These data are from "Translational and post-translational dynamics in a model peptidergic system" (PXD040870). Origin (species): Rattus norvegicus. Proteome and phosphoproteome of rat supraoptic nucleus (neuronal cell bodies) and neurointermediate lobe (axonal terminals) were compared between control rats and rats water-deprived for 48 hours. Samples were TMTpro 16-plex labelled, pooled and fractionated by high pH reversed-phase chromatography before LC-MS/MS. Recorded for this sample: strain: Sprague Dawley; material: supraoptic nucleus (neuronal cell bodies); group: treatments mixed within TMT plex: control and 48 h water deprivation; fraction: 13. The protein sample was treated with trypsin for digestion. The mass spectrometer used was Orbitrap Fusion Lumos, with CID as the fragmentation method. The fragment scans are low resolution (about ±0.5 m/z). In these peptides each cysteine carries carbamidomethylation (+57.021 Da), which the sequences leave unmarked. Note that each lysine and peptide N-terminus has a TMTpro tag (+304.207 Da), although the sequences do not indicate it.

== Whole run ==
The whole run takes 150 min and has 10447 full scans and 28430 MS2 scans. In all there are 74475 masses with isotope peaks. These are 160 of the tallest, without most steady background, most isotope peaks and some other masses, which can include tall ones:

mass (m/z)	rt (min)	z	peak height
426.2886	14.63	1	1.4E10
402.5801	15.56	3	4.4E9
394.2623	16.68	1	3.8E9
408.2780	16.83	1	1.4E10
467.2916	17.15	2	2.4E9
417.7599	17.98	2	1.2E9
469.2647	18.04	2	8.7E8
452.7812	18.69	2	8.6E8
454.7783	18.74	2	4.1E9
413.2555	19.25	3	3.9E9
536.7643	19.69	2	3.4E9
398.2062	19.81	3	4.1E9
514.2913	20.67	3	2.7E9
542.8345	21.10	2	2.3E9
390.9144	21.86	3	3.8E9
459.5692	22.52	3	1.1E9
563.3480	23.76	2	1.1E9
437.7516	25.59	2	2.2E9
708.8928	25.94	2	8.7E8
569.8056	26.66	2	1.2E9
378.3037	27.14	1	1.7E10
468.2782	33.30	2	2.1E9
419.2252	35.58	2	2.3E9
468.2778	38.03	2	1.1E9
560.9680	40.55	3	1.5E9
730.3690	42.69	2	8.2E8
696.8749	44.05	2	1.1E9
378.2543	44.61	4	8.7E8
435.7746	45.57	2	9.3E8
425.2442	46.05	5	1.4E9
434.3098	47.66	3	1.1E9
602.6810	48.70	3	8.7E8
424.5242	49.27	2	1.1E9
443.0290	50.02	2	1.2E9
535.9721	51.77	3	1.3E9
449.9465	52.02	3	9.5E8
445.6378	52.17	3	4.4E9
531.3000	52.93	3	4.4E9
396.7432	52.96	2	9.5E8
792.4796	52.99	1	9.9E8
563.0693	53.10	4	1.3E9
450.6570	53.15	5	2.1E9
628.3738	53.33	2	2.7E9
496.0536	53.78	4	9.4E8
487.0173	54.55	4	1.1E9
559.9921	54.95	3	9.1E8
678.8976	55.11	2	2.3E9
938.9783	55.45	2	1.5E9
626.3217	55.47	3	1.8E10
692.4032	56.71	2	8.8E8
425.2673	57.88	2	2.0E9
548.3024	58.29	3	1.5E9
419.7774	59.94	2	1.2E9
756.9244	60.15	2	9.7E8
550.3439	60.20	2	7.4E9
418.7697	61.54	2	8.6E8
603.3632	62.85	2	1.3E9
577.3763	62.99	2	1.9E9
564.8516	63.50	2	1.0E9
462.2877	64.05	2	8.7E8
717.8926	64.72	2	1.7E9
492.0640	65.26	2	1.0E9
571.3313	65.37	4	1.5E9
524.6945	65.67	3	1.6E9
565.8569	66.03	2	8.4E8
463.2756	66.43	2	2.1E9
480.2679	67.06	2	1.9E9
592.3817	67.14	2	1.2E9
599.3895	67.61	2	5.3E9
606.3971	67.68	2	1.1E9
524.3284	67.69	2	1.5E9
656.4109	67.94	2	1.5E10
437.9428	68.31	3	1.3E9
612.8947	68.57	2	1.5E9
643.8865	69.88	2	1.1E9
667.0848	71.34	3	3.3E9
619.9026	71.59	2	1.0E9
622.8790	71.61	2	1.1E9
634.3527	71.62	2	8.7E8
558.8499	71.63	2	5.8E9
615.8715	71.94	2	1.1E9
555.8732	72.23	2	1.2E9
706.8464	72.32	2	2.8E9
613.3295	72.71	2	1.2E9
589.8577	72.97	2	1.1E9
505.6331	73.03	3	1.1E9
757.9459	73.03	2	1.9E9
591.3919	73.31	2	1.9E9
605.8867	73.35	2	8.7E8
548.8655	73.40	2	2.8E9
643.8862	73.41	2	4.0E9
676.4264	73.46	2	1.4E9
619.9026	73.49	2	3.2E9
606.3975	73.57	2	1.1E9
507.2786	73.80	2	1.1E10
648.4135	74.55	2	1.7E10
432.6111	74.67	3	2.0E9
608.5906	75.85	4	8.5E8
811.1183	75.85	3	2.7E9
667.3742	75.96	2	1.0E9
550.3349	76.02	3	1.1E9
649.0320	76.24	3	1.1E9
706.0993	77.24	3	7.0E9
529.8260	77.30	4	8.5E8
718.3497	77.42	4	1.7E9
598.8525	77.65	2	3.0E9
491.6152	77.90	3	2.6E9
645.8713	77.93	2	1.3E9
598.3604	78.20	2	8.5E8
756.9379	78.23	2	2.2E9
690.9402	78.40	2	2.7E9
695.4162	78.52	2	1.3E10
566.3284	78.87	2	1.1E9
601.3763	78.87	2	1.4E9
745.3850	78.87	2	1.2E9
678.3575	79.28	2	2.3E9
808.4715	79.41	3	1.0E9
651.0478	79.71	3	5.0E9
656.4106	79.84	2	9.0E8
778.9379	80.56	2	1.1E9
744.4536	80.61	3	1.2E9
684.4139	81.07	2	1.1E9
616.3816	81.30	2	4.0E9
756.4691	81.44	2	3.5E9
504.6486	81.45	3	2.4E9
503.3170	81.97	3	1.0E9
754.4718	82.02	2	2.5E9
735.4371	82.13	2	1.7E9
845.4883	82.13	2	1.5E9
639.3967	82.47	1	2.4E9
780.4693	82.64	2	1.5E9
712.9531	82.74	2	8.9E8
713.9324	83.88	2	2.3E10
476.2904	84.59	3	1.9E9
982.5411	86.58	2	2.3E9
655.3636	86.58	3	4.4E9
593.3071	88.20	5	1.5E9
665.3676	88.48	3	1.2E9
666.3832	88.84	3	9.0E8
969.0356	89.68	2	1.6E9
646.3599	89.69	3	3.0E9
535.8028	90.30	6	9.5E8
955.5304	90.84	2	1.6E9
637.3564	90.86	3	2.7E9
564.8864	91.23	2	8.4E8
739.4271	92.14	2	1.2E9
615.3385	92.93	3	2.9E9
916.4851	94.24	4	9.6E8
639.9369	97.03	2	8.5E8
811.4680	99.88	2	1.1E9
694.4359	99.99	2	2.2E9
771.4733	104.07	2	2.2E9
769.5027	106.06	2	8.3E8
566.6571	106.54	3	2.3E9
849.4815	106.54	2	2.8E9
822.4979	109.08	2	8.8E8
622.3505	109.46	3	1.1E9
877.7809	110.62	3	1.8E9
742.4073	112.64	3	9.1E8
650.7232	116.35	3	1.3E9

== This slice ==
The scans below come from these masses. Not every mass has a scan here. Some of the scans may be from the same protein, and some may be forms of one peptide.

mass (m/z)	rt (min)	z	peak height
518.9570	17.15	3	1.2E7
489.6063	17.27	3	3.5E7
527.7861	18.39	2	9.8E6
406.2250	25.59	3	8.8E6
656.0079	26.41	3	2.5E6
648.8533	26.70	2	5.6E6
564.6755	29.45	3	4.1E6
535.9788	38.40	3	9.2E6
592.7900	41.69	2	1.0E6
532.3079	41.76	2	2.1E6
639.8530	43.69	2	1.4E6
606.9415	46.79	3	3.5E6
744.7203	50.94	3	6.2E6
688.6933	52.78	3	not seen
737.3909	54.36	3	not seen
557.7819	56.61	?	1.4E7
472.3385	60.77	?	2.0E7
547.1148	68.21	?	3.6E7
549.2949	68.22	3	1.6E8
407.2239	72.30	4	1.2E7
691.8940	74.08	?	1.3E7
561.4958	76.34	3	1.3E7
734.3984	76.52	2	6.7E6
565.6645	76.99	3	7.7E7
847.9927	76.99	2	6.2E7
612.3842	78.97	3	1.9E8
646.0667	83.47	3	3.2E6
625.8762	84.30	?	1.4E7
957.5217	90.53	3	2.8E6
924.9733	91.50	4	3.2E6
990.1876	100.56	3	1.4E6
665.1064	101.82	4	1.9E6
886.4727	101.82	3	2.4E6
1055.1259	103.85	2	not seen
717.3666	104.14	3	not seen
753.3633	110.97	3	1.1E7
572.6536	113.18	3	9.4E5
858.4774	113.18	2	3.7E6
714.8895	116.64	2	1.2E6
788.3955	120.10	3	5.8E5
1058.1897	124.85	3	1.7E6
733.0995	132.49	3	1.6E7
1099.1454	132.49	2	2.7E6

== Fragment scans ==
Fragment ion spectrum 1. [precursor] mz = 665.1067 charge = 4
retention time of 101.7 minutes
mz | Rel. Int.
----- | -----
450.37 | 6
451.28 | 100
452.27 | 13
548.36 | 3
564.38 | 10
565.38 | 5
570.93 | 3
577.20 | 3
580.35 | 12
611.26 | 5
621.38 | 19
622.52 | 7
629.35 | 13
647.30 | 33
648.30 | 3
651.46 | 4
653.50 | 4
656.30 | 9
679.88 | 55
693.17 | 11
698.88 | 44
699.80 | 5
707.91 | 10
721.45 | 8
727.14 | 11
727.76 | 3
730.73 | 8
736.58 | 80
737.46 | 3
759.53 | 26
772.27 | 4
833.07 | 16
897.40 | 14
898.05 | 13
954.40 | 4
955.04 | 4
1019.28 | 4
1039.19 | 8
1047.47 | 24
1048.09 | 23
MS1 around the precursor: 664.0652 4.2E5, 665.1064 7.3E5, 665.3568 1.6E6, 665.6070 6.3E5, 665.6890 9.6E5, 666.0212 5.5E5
Candidates:
* ANAAAYLQHLCFENEGIK, secure
Peak identities: y1+ = 451.28, y2+ = 564.38, y3+ = 621.38, y7++ = 570.93, b11++ = 759.53, b12++ = 833.07, b13++ = 897.40, b14++ = 954.40, b15++ = 1019.28, b16++ = 1047.47, y1+ 13C = 452.27, y2+ 13C = 565.38, y3+ 13C = 622.52

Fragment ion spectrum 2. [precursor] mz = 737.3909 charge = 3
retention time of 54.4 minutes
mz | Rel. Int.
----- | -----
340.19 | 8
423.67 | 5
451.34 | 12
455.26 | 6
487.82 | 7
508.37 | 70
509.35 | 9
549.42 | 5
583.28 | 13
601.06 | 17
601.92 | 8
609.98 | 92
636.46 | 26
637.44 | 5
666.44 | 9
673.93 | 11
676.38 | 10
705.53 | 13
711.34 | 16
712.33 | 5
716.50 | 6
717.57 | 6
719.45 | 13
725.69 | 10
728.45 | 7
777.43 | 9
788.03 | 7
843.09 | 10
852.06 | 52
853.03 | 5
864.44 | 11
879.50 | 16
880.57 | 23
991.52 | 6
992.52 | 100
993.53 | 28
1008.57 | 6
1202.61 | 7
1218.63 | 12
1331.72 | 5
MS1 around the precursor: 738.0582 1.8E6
Candidates:
* GEGQTSQPLEDQQGK, secure
Peak identities: y1+ = 451.34, y2+ = 508.37, y3+ = 636.46, y5+ = 879.50, y6+ = 1008.57, y8+ = 1218.63, y8++ = 609.98, y9++ = 673.93, y10++ = 717.57, b4+ = 676.38, b5+ = 777.43, b6+ = 864.44, b7+ = 992.52, b9+ = 1202.61, b10+ = 1331.72, b10++ = 666.44, b12++ = 788.03, b13++ = 852.06, b14++ = 880.57, y6-NH3+ = 991.52, y8-H2O++ = 601.06, b7-H2O++ = 487.82, b13-H2O++ = 843.09, y2+ 13C = 509.35, y3+ 13C = 637.44, b7+ 13C = 993.53

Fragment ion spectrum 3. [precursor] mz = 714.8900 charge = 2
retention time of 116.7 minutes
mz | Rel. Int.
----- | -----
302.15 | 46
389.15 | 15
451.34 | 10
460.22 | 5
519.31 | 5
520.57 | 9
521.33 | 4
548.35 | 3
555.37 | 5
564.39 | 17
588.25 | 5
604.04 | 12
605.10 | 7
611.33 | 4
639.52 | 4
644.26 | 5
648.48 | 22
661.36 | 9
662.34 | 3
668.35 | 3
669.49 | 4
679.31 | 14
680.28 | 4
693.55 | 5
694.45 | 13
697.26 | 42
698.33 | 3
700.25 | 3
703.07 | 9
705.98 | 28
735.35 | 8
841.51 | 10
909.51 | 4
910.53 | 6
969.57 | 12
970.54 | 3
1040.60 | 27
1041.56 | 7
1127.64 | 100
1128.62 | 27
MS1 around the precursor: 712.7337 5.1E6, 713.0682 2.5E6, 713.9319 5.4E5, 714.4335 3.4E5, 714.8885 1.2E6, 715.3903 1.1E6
Candidates:
* LYIFQASPAD, secure
Peak identities: y3+ = 302.15, y4+ = 389.15, y5+ = 460.22, y6+ = 588.25, y7+ = 735.35, b3+ = 694.45, b4+ = 841.51, b5+ = 969.57, b6+ = 1040.60, b7+ = 1127.64, precursor-H2O++ = 705.98, b5+ 13C = 970.54, b6+ 13C = 1041.56, b7+ 13C = 1128.62

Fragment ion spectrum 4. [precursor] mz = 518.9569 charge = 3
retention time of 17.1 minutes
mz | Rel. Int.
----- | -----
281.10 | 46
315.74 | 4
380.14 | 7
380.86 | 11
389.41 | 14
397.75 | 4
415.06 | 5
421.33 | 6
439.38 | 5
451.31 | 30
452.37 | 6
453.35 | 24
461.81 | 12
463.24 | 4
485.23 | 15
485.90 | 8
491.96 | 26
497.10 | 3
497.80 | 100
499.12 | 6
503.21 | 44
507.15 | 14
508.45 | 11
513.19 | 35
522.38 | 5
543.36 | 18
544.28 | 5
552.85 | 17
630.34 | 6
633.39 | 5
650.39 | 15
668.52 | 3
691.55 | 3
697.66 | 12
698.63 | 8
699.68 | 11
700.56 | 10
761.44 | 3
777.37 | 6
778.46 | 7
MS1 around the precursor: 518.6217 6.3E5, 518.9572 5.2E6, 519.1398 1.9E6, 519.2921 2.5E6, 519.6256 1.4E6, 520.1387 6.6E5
Candidates:
* THSM(ox)QQAK, secure
Peak identities: y1+ = 451.31, y2+ = 522.38, y3+ = 650.39, y4+ = 778.46, y5++ = 463.24, y6++ = 507.15, b2+ = 543.36, b3+ = 630.34, b3++ = 315.74, b4+ = 777.37, b4++ = 389.41, b5++ = 453.35, b7++ = 552.85, y3-NH3+ = 633.39, y4-NH3+ = 761.44, y6-H2O++ = 497.80, b6-H2O++ = 508.45, precursor-H2O+++ = 513.19, y1+ 13C = 452.37, b2+ 13C = 544.28

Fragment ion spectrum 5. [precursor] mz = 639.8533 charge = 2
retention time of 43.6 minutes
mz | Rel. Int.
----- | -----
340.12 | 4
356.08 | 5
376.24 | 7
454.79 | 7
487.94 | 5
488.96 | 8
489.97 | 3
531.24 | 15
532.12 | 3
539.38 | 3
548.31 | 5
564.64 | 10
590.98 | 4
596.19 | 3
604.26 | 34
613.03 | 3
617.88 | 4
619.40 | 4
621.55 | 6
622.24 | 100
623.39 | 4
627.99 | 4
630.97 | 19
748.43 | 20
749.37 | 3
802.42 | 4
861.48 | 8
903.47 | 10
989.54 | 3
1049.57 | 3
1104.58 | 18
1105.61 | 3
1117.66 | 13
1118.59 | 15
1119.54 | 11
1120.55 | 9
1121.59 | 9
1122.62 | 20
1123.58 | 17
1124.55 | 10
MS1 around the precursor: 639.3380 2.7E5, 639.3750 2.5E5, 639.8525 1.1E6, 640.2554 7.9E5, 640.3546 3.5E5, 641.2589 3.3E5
Candidates:
* ATAAELQDR, secure
Peak identities: y4+ = 531.24, y7+ = 802.42, y8+ = 903.47, b1+ = 376.24, b3+ = 548.31, b4+ = 619.40, b5+ = 748.43, b6+ = 861.48, b7+ = 989.54, b8+ = 1104.58, precursor-H2O++ = 630.97, y4+ 13C = 532.12, b5+ 13C = 749.37, b8+ 13C = 1105.61

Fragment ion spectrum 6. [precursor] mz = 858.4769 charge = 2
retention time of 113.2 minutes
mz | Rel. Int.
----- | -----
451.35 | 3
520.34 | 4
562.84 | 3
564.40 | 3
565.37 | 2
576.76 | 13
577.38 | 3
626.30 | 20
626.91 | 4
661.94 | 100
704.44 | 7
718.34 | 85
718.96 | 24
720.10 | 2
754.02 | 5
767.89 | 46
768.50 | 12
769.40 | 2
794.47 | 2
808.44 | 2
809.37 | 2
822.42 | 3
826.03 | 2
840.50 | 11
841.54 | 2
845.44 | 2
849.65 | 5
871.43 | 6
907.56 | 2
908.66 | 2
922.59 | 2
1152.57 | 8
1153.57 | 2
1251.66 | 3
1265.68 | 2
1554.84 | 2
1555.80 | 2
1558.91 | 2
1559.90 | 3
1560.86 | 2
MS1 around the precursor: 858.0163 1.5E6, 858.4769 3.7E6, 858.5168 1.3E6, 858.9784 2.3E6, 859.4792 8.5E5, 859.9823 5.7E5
Candidates:
* M(ox)QTINEDLK, probable
Peak identities: y1+ = 451.35, y2+ = 564.40, y4+ = 808.44, b4+ = 794.47, b7+ = 1152.57, b8+ = 1265.68, precursor-H2O++ = 849.65, b7+ 13C = 1153.57

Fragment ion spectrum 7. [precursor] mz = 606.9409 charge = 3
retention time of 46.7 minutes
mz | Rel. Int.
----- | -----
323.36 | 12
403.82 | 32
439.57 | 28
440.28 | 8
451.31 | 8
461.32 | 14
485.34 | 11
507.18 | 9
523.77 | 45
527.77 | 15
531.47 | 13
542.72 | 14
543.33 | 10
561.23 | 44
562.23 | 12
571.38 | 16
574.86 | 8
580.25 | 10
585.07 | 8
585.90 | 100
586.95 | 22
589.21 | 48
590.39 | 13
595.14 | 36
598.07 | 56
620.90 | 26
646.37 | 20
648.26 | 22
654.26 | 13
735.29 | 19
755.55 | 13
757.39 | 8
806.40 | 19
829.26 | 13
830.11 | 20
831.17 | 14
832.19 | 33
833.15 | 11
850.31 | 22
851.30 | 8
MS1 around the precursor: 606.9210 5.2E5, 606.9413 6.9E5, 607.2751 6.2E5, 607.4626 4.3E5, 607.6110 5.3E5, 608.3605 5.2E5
Candidates:
* GVGQCYDSSPCER, secure
Peak identities: y4+ = 561.23, y5+ = 648.26, y6+ = 735.29, y7+ = 850.31, y8++ = 507.18, b2+ = 461.32, b4+ = 646.37, b5+ = 806.40, b5++ = 403.82, b6++ = 485.34, b7++ = 542.72, b9-H2O++ = 620.90, y4+ 13C = 562.23, y7+ 13C = 851.30

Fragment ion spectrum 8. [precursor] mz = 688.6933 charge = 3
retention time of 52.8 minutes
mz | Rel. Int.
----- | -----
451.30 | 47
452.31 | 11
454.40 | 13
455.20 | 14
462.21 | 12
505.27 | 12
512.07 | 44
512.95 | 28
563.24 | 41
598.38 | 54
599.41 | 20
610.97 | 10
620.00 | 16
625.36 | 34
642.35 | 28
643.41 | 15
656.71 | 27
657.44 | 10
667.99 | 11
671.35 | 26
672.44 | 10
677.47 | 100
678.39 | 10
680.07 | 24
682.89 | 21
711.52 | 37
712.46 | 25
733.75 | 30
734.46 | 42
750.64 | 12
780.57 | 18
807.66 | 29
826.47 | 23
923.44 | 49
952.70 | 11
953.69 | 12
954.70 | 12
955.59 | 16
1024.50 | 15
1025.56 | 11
Candidates:
* AEHHQDSEDLFK, secure
Peak identities: y1+ = 451.30, y2+ = 598.38, y3+ = 711.52, y4+ = 826.47, y5+ = 955.59, y10++ = 780.57, b2+ = 505.27, b3+ = 642.35, b5++ = 454.40, b6++ = 512.07, b8++ = 620.00, b9++ = 677.47, b10++ = 733.75, b11++ = 807.66, b8-H2O++ = 610.97, precursor-H2O+++ = 682.89, y1+ 13C = 452.31, y2+ 13C = 599.41

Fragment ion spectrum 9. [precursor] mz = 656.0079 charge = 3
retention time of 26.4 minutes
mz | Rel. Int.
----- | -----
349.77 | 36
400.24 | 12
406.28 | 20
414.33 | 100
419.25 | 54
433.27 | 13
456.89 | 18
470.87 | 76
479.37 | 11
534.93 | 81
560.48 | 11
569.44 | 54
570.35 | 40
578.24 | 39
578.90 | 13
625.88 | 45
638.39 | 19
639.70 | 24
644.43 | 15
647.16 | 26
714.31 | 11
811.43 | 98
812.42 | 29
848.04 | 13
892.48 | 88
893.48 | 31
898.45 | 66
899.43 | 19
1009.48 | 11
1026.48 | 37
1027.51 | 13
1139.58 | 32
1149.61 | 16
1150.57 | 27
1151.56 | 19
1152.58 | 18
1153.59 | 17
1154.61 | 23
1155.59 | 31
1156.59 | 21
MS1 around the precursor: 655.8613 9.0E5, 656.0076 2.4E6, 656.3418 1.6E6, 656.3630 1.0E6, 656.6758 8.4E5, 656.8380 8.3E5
Candidates:
* QHQEIQSPGQEQPR, secure
Peak identities: y3+ = 400.24, y6+ = 714.31, y7+ = 811.43, y7++ = 406.28, y8+ = 898.45, y9+ = 1026.48, y10+ = 1139.58, b1+ = 433.27, b3++ = 349.77, b4++ = 414.33, b5++ = 470.87, b6++ = 534.93, b7+ = 1155.59, b7++ = 578.24, b12++ = 848.04, y9-NH3+ = 1009.48, b7-H2O++ = 569.44, y7+ 13C = 812.42, y8+ 13C = 899.43, y9+ 13C = 1027.51, b7+ 13C = 1156.59

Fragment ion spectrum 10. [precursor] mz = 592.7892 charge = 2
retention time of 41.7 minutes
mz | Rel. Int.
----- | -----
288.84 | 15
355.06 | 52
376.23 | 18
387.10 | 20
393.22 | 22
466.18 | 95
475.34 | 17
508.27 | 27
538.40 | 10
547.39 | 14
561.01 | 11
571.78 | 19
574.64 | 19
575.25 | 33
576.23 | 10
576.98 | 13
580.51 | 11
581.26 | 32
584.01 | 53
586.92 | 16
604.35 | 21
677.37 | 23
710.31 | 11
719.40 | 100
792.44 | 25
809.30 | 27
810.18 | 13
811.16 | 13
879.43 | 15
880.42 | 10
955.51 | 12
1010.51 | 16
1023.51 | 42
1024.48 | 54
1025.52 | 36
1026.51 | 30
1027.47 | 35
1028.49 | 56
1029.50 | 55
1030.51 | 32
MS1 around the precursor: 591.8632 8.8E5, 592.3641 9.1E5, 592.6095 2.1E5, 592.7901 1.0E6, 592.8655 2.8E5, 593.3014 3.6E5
Candidates:
* AVEDCMR, secure
Peak identities: y3+ = 466.18, y4+ = 581.26, y5+ = 710.31, y6+ = 809.30, b1+ = 376.23, b2+ = 475.34, b3+ = 604.35, b4+ = 719.40, b5+ = 879.43, b6+ = 1010.51, precursor-H2O++ = 584.01, y6+ 13C = 810.18, b5+ 13C = 880.42

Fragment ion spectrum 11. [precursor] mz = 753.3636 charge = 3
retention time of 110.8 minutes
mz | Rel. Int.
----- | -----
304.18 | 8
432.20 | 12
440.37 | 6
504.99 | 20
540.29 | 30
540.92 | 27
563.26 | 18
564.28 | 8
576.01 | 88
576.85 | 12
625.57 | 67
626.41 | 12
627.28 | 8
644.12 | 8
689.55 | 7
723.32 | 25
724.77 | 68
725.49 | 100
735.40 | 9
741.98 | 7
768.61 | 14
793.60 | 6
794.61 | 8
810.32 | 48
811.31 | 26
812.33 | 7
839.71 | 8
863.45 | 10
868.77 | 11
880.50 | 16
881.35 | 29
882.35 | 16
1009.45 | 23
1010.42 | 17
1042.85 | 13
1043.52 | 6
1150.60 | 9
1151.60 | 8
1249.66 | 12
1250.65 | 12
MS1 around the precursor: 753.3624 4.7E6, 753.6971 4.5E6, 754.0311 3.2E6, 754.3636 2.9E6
Candidates:
* LLCGMEAAVQASCMQER, secure
Peak identities: y2+ = 304.18, y3+ = 432.20, y4+ = 563.26, y5+ = 723.32, y6+ = 810.32, y7+ = 881.35, y8+ = 1009.45, y11+ = 1250.65, b5++ = 440.37, b7++ = 540.29, b8+ = 1150.60, b8++ = 576.01, b9+ = 1249.66, b9++ = 625.57, b10++ = 689.55, b11++ = 724.77, b12++ = 768.61, b16++ = 1042.85, y7-H2O+ = 863.45, b6++ or y8++ = 504.99, y4+ 13C = 564.28, y6+ 13C = 811.31, y7+ 13C = 882.35, y8+ 13C = 1010.42

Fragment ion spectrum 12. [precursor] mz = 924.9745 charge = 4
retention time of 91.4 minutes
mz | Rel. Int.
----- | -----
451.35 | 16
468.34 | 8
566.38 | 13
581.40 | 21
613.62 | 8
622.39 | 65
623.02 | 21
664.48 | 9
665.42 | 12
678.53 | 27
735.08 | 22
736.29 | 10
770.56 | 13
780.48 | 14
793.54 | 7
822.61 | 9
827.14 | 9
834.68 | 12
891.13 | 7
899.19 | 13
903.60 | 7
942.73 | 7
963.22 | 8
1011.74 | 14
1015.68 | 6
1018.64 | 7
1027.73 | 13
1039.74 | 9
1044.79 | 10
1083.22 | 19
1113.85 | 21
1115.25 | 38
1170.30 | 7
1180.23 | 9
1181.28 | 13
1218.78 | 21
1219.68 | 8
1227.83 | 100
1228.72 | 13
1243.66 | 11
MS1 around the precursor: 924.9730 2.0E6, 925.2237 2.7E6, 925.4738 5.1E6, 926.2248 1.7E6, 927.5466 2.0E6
Candidates:
* YLPPQTVDHIAQEQEGDLDPQTHDVDK, secure
Peak identities: y1+ = 451.35, y2+ = 566.38, y3+ = 665.42, y4+ = 780.48, y8+ = 1243.66, y8++ = 622.39, y12++ = 822.61, y15++ = 1015.68, y17++ = 1115.25, y19+++ = 827.14, y25+++ = 1039.74, b1+ = 468.34, b2+ = 581.40, b5+ = 903.60, b10++ = 735.08, b11++ = 770.56, b12++ = 834.68, b13++ = 899.19, b14++ = 963.22, b15++ = 1027.73, b17++ = 1113.85, b18++ = 1170.30, b19++ = 1227.83, b24+++ = 1011.74, b25+++ = 1044.79, b26+++ = 1083.22, b3+ or b9++ = 678.53, b8+ or b19-H2O++ = 1218.78

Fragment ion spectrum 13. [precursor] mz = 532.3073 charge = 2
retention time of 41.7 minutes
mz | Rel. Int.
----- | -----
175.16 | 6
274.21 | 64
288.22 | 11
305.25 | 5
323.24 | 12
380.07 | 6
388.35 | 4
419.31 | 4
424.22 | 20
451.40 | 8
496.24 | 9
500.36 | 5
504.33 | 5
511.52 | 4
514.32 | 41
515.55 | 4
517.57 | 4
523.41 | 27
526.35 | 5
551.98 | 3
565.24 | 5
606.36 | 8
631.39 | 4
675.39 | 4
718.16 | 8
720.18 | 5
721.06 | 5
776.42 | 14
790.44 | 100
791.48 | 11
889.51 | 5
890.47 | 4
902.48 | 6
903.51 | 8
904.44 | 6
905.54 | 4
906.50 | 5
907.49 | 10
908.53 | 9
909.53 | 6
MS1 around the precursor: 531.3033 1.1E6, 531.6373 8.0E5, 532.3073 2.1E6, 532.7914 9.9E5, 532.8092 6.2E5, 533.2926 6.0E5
Candidates:
* LAADDVR, favoured
Peak identities: y1+ = 175.16, y2+ = 274.21, y4+ = 504.33, y5++ = 288.22, b4+ = 675.39, b5+ = 790.44, b6+ = 889.51, precursor-H2O++ = 523.41, b5+ 13C = 791.48

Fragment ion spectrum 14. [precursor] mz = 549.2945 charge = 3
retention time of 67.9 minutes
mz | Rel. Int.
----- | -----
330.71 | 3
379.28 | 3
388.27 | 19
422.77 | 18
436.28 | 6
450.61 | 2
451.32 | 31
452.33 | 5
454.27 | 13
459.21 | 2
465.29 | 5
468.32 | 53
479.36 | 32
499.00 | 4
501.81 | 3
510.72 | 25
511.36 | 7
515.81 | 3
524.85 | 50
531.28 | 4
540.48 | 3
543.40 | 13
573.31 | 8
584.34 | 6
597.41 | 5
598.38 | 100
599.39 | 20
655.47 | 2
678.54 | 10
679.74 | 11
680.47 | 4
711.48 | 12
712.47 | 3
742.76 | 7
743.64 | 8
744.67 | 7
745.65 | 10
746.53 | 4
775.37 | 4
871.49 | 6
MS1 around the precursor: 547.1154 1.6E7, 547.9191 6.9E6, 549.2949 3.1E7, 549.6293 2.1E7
Candidates:
* MHSDCIFK, secure
Peak identities: y1+ = 451.32, y2+ = 598.38, y3+ = 711.48, y4+ = 871.49, b2+ = 573.31, b3++ = 330.71, b4+ = 775.37, b4++ = 388.27, b5++ = 468.32, b6++ = 524.85, b5-H2O++ = 459.21, precursor-H2O+++ = 543.40, y1+ 13C = 452.33, y2+ 13C = 599.39, y3+ 13C = 712.47

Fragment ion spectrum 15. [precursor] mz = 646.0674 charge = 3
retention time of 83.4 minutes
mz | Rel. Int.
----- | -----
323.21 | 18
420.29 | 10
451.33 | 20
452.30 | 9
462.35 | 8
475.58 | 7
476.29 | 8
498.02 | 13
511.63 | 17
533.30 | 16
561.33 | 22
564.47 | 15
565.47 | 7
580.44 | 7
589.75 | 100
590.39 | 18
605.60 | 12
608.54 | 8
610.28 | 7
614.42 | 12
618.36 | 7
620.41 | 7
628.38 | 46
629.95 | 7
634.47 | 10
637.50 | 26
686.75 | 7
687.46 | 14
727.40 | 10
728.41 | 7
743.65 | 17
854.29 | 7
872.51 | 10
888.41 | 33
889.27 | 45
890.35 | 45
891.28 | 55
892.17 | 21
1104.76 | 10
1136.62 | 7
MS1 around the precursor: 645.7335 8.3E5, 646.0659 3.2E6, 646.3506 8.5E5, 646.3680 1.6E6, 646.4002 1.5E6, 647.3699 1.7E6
Candidates:
* KWASQYLK, probable
Peak identities: y1+ = 451.33, y2+ = 564.47, y3+ = 727.40, b2++ = 462.35, b3++ = 498.02, b5++ = 605.60, b6++ = 686.75, b7++ = 743.65, y2+ 13C = 565.47

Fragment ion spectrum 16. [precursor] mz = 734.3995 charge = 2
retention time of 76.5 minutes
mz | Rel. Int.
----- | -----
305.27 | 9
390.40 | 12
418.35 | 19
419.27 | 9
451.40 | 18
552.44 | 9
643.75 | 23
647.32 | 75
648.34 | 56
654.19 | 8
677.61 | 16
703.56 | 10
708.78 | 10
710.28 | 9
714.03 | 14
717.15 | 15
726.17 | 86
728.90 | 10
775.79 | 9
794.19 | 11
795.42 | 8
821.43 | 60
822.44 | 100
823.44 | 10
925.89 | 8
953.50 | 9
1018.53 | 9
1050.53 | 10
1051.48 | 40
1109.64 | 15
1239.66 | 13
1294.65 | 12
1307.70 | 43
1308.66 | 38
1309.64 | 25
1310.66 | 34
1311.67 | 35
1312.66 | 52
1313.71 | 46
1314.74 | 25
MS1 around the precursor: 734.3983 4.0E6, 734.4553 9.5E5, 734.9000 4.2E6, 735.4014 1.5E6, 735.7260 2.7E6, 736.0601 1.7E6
Candidates: no peptide assigned

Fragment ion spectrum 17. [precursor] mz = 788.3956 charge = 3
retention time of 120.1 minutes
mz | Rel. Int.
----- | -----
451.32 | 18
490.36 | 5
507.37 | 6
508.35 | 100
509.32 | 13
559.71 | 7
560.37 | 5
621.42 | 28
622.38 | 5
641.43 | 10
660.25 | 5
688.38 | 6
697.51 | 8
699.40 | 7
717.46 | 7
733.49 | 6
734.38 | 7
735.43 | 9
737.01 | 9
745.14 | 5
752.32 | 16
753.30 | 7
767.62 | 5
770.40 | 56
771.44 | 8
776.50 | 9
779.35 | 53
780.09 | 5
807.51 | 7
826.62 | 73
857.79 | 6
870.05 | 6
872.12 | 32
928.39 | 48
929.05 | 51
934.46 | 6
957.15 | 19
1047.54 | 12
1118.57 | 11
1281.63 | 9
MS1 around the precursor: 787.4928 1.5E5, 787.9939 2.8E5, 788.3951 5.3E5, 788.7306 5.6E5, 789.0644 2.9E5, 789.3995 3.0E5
Candidates:
* MYGDYIAYDCWLGK, secure
Peak identities: y1+ = 451.32, y2+ = 508.35, y3+ = 621.42, y4+ = 807.51, b5+ = 934.46, b6+ = 1047.54, b7+ = 1118.57, b7++ = 559.71, b8+ = 1281.63, b8++ = 641.43, b11++ = 872.12, b12++ = 928.39, b13++ = 957.15, y2-H2O+ = 490.36, y2+ 13C = 509.32, y3+ 13C = 622.38

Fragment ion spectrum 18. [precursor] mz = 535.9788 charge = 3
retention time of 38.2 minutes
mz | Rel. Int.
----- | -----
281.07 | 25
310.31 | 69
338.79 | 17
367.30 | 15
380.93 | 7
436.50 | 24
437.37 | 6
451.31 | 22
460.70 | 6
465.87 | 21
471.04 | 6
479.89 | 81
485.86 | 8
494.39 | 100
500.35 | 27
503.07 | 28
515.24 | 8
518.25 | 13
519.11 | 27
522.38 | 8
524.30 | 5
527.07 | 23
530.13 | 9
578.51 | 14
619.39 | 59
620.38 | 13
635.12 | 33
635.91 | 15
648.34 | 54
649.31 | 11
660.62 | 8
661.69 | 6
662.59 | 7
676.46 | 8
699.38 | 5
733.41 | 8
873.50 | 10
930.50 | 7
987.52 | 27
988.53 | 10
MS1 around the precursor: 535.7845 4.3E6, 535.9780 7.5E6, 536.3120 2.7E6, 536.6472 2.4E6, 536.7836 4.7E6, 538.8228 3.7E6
Candidates:
* GSQAPQGGPAK, secure
Peak identities: y1+ = 451.31, y2+ = 522.38, y3+ = 619.39, y3++ = 310.31, y4+ = 676.46, y4++ = 338.79, y5+ = 733.41, y5++ = 367.30, y7++ = 479.89, y8++ = 515.24, b4+ = 648.34, b6+ = 873.50, b7+ = 930.50, b7++ = 465.87, b8+ = 987.52, b8++ = 494.39, b10++ = 578.51, precursor-H2O+++ = 530.13, b4+ 13C = 649.31, b8+ 13C = 988.53

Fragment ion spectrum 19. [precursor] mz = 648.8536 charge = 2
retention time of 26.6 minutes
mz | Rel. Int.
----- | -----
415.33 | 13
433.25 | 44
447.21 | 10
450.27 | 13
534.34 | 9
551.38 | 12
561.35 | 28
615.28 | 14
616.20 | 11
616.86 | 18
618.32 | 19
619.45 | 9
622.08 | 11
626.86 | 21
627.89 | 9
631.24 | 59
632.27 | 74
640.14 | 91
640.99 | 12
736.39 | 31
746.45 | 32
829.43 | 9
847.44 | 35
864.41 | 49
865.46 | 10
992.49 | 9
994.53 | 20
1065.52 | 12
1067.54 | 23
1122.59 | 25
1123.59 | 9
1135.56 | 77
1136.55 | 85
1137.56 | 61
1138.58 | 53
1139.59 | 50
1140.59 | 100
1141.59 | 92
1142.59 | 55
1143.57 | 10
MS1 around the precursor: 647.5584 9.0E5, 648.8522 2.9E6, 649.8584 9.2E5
Candidates:
* QQGQTFQR, secure
Peak identities: y3+ = 450.27, y4+ = 551.38, y6+ = 736.39, y7+ = 864.41, b1+ = 433.25, b2+ = 561.35, b3+ = 618.32, b4+ = 746.45, b5+ = 847.44, b6+ = 994.53, b7+ = 1122.59, y4-NH3+ = 534.34, b5-H2O+ = 829.43, precursor-H2O++ = 640.14, b3+ 13C = 619.45, y7+ 13C = 865.46, b7+ 13C = 1123.59

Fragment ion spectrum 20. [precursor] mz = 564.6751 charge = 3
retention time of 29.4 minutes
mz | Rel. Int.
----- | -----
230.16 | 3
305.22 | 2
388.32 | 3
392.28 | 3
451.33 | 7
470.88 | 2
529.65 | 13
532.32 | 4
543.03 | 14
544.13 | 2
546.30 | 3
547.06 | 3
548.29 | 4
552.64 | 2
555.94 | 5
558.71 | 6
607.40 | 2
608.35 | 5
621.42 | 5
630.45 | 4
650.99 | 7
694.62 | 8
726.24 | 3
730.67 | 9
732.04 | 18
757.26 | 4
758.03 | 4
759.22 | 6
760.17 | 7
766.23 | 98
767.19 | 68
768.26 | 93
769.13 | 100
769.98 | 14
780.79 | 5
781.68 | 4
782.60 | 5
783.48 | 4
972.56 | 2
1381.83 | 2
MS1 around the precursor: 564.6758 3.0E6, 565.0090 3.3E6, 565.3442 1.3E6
Candidates:
* SSEGSGKK, probable
Peak identities: y3++ = 470.88, y5++ = 543.03, y6++ = 607.40, y7++ = 650.99, b1+ = 392.28, b3+ = 608.35, b7++ = 621.42

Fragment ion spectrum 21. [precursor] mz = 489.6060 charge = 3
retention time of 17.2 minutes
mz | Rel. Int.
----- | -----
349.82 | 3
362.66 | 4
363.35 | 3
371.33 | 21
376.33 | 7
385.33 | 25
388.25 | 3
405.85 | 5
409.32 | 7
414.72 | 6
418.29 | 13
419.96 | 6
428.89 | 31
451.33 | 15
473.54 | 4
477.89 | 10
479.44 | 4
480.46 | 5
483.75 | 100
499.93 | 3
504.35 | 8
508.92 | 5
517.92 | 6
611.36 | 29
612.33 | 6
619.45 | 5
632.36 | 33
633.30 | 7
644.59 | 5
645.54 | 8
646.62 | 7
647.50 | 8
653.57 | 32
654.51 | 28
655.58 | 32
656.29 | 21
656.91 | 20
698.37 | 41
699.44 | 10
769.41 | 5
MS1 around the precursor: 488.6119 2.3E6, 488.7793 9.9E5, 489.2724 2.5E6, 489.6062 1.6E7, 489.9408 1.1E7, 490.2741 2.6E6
Candidates:
* AQQHSCK, secure
Peak identities: y1+ = 451.33, y2+ = 611.36, y3+ = 698.37, y4++ = 418.29, b2+ = 504.35, b3+ = 632.36, b4+ = 769.41, b4++ = 385.33, b5++ = 428.89, b6++ = 508.92, precursor-H2O+++ = 483.75, y2+ 13C = 612.33, b3+ 13C = 633.30, y3+ 13C = 699.44

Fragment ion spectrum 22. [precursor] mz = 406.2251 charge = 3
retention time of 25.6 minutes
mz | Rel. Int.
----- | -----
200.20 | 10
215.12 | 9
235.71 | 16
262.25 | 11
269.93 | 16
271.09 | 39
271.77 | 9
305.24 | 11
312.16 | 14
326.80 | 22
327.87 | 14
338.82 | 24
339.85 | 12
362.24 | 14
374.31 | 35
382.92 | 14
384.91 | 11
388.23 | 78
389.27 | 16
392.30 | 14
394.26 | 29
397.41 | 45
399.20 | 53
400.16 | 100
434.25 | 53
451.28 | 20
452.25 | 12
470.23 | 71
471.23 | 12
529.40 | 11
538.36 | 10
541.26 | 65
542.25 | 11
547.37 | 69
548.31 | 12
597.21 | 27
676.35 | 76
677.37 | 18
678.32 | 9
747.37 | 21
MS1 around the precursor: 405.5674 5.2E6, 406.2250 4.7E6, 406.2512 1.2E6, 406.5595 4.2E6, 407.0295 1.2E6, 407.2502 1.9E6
Candidates:
* ELEAASHR, secure
Peak identities: y2+ = 312.16, y3+ = 399.20, y3++ = 200.20, y4+ = 470.23, y4++ = 235.71, y5+ = 541.26, y5++ = 271.09, y7++ = 392.30, b1+ = 434.25, b2+ = 547.37, b3+ = 676.35, b4+ = 747.37, b4++ = 374.31, y6-H2O++ = 326.80, b2-H2O+ = 529.40, precursor-H2O+++ = 400.16, y4+ 13C = 471.23, y5+ 13C = 542.25, b2+ 13C = 548.31, b3+ 13C = 677.37

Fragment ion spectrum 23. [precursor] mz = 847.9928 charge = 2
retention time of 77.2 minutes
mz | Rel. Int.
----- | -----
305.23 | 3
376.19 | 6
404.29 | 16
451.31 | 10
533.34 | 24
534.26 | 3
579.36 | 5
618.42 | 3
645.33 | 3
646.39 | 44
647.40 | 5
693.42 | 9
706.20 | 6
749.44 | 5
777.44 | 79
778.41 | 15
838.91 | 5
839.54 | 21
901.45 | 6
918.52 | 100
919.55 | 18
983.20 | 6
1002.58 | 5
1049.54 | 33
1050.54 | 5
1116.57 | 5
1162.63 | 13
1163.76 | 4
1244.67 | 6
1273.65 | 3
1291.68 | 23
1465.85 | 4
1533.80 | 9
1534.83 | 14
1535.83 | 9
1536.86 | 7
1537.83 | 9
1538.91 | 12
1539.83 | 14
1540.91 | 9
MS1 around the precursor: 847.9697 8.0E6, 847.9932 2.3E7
Candidates:
* VEIMPQNQK, secure
Peak identities: y1+ = 451.31, y2+ = 579.36, y3+ = 693.42, y5+ = 918.52, y6+ = 1049.54, y7+ = 1162.63, y8+ = 1291.68, b1+ = 404.29, b2+ = 533.34, b3+ = 646.39, b4+ = 777.44, b6+ = 1002.58, b7+ = 1116.57, b8+ = 1244.67, y5-NH3+ = 901.45, y8-H2O+ = 1273.65, a1+ = 376.19, a3+ = 618.42, a4+ = 749.44, precursor-H2O++ = 838.91, b2+ 13C = 534.26, b3+ 13C = 647.40, b4+ 13C = 778.41, y5+ 13C = 919.55, y6+ 13C = 1050.54, y7+ 13C = 1163.76

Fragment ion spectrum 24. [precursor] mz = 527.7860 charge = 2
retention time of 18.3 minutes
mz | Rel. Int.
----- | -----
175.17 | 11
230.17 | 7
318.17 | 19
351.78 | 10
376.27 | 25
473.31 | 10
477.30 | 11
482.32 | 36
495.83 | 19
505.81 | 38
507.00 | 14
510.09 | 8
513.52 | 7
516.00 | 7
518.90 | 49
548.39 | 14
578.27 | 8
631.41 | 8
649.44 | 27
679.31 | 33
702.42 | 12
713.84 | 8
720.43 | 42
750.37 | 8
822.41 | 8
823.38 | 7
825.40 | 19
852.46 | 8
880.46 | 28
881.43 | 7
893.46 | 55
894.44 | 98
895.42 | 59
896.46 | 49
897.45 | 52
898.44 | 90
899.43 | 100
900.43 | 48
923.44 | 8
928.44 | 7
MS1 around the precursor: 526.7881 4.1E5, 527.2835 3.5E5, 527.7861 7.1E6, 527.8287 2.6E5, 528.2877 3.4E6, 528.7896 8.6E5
Candidates:
* ATATACR, secure
Peak identities: y1+ = 175.17, y5+ = 578.27, y6+ = 679.31, b1+ = 376.27, b2+ = 477.30, b3+ = 548.39, b4+ = 649.44, b5+ = 720.43, b6+ = 880.46, y2-NH3+ = 318.17, b4-H2O+ = 631.41, b5-H2O+ = 702.42, a6+ = 852.46, precursor-H2O++ = 518.90, b6+ 13C = 881.43

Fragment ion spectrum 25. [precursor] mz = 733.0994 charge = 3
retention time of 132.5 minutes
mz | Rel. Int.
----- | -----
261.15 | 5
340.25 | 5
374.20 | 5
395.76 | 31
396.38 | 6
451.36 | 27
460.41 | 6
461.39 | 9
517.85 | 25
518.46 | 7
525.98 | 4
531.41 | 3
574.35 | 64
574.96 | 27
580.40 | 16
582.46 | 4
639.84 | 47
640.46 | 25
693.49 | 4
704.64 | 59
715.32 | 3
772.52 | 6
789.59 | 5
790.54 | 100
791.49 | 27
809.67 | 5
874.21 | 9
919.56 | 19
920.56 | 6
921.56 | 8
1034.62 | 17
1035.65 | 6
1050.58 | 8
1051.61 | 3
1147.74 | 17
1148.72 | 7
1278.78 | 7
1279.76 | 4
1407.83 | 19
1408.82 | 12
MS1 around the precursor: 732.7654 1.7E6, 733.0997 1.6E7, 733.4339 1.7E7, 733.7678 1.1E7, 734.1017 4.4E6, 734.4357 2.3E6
Candidates:
* LIFGDALLMEPLEK, secure
Peak identities: y1+ = 451.36, y2+ = 580.40, y3+ = 693.49, y4+ = 790.54, y4++ = 395.76, y5+ = 919.56, y5++ = 460.41, y6+ = 1050.58, y6++ = 525.98, y7++ = 582.46, b2+ = 531.41, b6+ = 921.56, b6++ = 461.39, b7+ = 1034.62, b7++ = 517.85, b8+ = 1147.74, b8++ = 574.35, b9+ = 1278.78, b9++ = 639.84, b10+ = 1407.83, b10++ = 704.64, b12++ = 809.67, b13++ = 874.21, y4-H2O+ = 772.52, y4+ 13C = 791.49, y5+ 13C = 920.56, b7+ 13C = 1035.65, y6+ 13C = 1051.61, b8+ 13C = 1148.72, b9+ 13C = 1279.76, b10+ 13C = 1408.82

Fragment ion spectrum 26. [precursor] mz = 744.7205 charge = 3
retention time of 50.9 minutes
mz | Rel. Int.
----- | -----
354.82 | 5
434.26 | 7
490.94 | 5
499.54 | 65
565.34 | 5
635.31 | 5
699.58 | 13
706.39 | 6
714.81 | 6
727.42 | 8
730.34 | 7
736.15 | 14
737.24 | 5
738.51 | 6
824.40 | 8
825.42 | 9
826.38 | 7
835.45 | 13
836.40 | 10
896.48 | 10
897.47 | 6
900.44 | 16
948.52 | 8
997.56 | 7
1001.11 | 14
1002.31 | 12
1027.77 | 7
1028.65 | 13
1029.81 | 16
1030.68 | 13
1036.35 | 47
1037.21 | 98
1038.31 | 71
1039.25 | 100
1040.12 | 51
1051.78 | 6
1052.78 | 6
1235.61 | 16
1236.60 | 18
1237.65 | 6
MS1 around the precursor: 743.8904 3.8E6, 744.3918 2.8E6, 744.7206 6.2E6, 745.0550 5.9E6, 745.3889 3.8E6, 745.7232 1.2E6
Candidates:
* ESNAELTADCETKR, secure
Peak identities: y3++ = 354.82, y5+ = 997.56, y5++ = 499.54, y9++ = 699.58, y13++ = 900.44, b1+ = 434.26, b3+ = 635.31, b4+ = 706.39, b5+ = 835.45, b6+ = 948.52, b9+ = 1235.61, b13++ = 1029.81

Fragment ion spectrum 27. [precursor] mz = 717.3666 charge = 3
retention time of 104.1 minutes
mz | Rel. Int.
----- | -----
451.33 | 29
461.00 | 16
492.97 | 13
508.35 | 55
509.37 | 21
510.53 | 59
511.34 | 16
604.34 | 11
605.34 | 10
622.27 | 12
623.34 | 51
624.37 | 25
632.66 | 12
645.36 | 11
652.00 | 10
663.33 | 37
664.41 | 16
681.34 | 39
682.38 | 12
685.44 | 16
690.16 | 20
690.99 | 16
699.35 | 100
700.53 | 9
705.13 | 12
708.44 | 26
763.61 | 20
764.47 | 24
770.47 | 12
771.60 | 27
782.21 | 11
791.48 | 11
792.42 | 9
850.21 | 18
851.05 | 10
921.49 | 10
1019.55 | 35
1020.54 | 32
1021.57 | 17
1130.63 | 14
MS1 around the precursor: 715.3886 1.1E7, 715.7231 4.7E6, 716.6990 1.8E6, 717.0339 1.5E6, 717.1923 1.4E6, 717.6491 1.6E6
Candidates:
* NMIQEVDEDFDGK via the M+2 peak, probable
Peak identities: y1+ = 451.33, y2+ = 508.35, y3+ = 623.34, y4+ = 770.47, b3+ = 663.33, b4+ = 791.48, b6+ = 1019.55, b6++ = 510.53, b8++ = 632.66, b9++ = 690.16, b10++ = 763.61, b3-H2O+ = 645.36, y2+ 13C = 509.37, y3+ 13C = 624.37, b3+ 13C = 664.41

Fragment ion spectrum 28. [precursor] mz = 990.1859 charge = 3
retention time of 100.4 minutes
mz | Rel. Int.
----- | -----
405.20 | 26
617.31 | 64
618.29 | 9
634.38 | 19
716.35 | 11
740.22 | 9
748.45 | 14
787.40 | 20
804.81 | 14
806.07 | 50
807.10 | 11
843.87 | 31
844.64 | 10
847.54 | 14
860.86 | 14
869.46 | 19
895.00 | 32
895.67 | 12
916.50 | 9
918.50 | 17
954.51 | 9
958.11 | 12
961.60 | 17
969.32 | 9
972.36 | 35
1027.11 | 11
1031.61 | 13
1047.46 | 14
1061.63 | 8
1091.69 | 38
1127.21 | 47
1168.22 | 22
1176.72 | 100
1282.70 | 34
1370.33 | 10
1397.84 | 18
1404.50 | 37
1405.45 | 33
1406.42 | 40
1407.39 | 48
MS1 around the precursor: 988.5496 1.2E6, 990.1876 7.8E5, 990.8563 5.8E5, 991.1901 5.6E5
Candidates:
* TLDNVAIAEEEKMEAVPDTER, secure
Peak identities: y3+ = 405.20, y5+ = 617.31, y6+ = 716.35, y7+ = 787.40, y8+ = 916.50, y9+ = 1047.46, y10++ = 740.22, y11++ = 804.81, y12++ = 869.46, y14++ = 969.32, y16++ = 1061.63, b3+ = 634.38, b4+ = 748.45, b5+ = 847.54, b6+ = 918.50, b7+ = 1031.61, b12++ = 961.60, b13++ = 1027.11, b14++ = 1091.69, b15++ = 1127.21, b16++ = 1176.72, b20++ = 1397.84, y5+ 13C = 618.29

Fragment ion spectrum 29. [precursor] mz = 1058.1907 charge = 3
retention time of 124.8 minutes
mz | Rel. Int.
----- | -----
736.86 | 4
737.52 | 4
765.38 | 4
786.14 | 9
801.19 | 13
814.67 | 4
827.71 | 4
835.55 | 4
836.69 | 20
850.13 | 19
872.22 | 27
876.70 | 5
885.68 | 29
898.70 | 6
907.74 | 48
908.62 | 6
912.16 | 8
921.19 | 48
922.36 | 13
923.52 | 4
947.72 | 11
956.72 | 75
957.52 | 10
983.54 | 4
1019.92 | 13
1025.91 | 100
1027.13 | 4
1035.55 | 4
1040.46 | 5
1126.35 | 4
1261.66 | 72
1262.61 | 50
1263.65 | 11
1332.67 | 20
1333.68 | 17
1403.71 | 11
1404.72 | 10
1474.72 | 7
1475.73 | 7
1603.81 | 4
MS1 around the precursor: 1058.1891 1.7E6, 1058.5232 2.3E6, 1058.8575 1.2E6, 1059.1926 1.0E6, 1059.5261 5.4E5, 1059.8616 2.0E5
Candidates:
* RLS(ph)LESEGANEGAAAAPELSALEEAFR, uncertain
* RLSLES(ph)EGANEGAAAAPELSALEEAFR, outside chance
The fragments leave the site open.
Peak identities, assuming the first: y7+ = 835.55, y9+ = 1035.55, y11+ = 1261.66, y12+ = 1332.67, y13+ = 1403.71, y14+ = 1474.72, b5+ = 983.54, b11++ = 786.14, b13++ = 850.13, b15++ = 921.19, b16++ = 956.72, b11-H3PO4++ = 736.86, b12-H3PO4++ = 765.38, b13-H3PO4++ = 801.19, b14-H3PO4++ = 836.69, b15-H3PO4++ = 872.22, b15-H2O++ = 912.16, b16-H3PO4++ = 907.74, b16-H2O++ = 947.72, b14++ or b5-H3PO4+ = 885.68, precursor-H3PO4+++ = 1025.91, y11+ 13C = 1262.61, y12+ 13C = 1333.68, y13+ 13C = 1404.72, y14+ 13C = 1475.73

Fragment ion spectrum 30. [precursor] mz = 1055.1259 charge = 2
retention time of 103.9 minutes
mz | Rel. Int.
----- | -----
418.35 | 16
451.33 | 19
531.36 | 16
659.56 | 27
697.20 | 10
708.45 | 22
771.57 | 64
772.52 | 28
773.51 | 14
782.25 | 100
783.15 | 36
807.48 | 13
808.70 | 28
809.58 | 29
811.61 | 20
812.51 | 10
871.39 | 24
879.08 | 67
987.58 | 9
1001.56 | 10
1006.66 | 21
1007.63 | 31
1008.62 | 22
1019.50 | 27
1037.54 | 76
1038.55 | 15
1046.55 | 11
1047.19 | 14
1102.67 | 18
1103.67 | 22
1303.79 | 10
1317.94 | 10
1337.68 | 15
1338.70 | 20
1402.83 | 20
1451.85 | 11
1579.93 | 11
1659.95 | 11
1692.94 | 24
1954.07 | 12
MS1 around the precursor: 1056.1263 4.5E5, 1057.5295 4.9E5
Candidates:
* IIQINTDSLVQEK, secure
Peak identities: y1+ = 451.33, y3+ = 708.45, y4+ = 807.48, y6+ = 1007.63, y9+ = 1337.68, b1+ = 418.35, b2+ = 531.36, b3+ = 659.56, b4+ = 772.52, b6+ = 987.58, b7+ = 1102.67, b4+ 13C = 773.51, y6+ 13C = 1008.62

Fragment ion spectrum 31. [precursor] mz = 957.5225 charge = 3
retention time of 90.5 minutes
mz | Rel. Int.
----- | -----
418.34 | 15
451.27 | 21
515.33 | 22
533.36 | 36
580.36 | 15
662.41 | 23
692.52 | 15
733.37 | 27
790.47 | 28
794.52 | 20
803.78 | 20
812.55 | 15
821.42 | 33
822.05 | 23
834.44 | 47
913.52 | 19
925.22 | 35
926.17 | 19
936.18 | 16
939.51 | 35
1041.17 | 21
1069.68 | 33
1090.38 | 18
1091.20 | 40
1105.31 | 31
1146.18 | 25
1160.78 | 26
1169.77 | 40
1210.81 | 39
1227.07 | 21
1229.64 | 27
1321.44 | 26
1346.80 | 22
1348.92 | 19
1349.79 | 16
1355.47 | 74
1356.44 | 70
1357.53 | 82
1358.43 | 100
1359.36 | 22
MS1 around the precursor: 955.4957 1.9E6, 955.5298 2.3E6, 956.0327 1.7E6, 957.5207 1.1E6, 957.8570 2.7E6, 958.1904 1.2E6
Candidates:
* IDEAGPLNDEELEEKEK, secure
Peak identities: y1+ = 451.27, y2+ = 580.36, y6++ = 692.52, y8++ = 821.42, y10++ = 936.18, y12++ = 1041.17, y13++ = 1069.68, y14++ = 1105.31, y15++ = 1169.77, y16++ = 1227.07, b1+ = 418.34, b2+ = 533.36, b3+ = 662.41, b4+ = 733.37, b5+ = 790.47, b9+ = 1229.64, b15++ = 1146.18, b16++ = 1210.81, y15-H2O++ = 1160.78, b2-H2O+ = 515.33, y8-H2O++ or y16-H2O+++ = 812.55

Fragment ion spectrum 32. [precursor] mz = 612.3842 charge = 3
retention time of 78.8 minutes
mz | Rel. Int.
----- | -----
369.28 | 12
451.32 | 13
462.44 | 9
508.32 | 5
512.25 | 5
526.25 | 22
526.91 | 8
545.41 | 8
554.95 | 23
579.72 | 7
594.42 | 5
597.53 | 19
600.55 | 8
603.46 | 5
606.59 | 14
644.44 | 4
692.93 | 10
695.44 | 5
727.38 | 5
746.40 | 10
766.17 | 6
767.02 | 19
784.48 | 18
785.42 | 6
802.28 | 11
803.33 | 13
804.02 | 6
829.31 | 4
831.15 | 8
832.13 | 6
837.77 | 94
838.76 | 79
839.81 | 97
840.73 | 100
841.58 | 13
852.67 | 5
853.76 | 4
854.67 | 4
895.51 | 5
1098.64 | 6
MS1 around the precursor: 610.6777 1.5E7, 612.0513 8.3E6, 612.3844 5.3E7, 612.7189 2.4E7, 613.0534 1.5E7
Candidates:
* KWQGIYK, secure
Peak identities: y1+ = 451.32, y3+ = 727.38, y4+ = 784.48, y6+ = 1098.64, b1++ = 369.28, b2++ = 462.44, b3++ = 526.25, b4++ = 554.95, b6++ = 692.93, precursor-H2O+++ = 606.59, y4+ 13C = 785.42

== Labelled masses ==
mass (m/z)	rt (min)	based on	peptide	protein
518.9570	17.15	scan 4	THSM(ox)QQAK	Oxr1
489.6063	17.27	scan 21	AQQHSCK	Adcyap1r1
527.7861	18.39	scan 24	ATATACR	Hspg2
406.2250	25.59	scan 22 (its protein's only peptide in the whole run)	ELEAASHR	Dzank1 (rests on one peptide)
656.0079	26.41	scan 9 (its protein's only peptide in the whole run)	QHQEIQSPGQEQPR	Npvf (rests on one peptide)
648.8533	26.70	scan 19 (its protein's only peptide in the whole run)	QQGQTFQR	Pkn1 (rests on one peptide)
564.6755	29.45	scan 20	SSEGSGKK	Plcb1
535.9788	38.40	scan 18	GSQAPQGGPAK	Camkk1
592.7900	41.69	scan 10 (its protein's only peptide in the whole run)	AVEDCMR	Wapl (rests on one peptide)
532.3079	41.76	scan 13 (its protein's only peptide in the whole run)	LAADDVR (uncertain)	Or52ab2b, if the peptide is right (rests on one peptide)
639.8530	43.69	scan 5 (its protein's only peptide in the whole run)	ATAAELQDR	Cc2d2a (rests on one peptide)
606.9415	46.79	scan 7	GVGQCYDSSPCER	Hspg2
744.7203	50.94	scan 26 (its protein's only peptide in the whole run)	ESNAELTADCETKR	Kng1 (rests on one peptide)
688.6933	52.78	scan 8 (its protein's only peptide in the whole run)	AEHHQDSEDLFK	Sun2 (rests on one peptide)
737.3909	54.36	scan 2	GEGQTSQPLEDQQGK	Plekhm2
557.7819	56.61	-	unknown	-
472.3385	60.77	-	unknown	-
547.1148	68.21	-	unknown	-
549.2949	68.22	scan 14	MHSDCIFK	Adcyap1r1
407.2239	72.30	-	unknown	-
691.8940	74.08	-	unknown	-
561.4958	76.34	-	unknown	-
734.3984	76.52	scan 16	unknown	-
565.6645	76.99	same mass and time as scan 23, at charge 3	VEIMPQNQK	Atp5pd
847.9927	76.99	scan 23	VEIMPQNQK	Atp5pd
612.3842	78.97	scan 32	KWQGIYK	Capns1
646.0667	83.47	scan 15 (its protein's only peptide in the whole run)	KWASQYLK	Erp29 (rests on one peptide)
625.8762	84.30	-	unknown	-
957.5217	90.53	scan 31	IDEAGPLNDEELEEKEK	Smarca5
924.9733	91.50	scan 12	YLPPQTVDHIAQEQEGDLDPQTHDVDK	Arfgef1
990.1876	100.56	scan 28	TLDNVAIAEEEKMEAVPDTER	Ube2o
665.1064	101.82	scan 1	ANAAAYLQHLCFENEGIK	Arvcf
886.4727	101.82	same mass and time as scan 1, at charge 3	ANAAAYLQHLCFENEGIK	Arvcf
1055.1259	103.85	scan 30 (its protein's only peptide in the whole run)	IIQINTDSLVQEK	Dock11 (rests on one peptide)
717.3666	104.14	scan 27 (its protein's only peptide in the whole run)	NMIQEVDEDFDGK via the M+2 peak	Efhd1 (rests on one peptide)
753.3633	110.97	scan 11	LLCGMEAAVQASCMQER	Snph
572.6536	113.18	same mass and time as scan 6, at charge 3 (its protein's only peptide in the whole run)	M(ox)QTINEDLK	Ascc3 (rests on one peptide)
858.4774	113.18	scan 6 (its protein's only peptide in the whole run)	M(ox)QTINEDLK	Ascc3 (rests on one peptide)
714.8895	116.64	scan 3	LYIFQASPAD	Hspg2
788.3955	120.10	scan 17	MYGDYIAYDCWLGK	Ube2o
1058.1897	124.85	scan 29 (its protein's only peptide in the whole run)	RLS(ph)LESEGANEGAAAAPELSALEEAFR (only a guess)	Tppp, if the peptide is right (rests on one peptide)
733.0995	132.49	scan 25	LIFGDALLMEPLEK	Plcb1
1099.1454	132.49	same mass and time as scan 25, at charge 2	LIFGDALLMEPLEK	Plcb1

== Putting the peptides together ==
- Scans 3, 7 and 24: 3 peptides of Basement membrane-specific heparan sulfate proteoglycan core protein (Hspg2, A0A8I6ASH2). These scans cover residues 805-811, 2295-2304 and 4095-4107 of its 4387 residues.
- Scans 14 and 21: 2 peptides of Pituitary adenylate cyclase-activating polypeptide type I receptor (Adcyap1r1, P32215). These scans cover residues 20-27 and 389-395 of its 523 residues.
- Scans 17 and 28: 2 peptides of (E3-independent) E2 ubiquitin-conjugating enzyme (Ube2o, A0A8I6A0W6). These scans cover residues 197-210 and 867-887 of its 1291 residues.
- Scans 20 and 25: 2 peptides of 1-phosphatidylinositol 4,5-bisphosphate phosphodiesterase beta-1 (Plcb1, P10687). These scans cover residues 430-443 and 473-480 of its 1216 residues.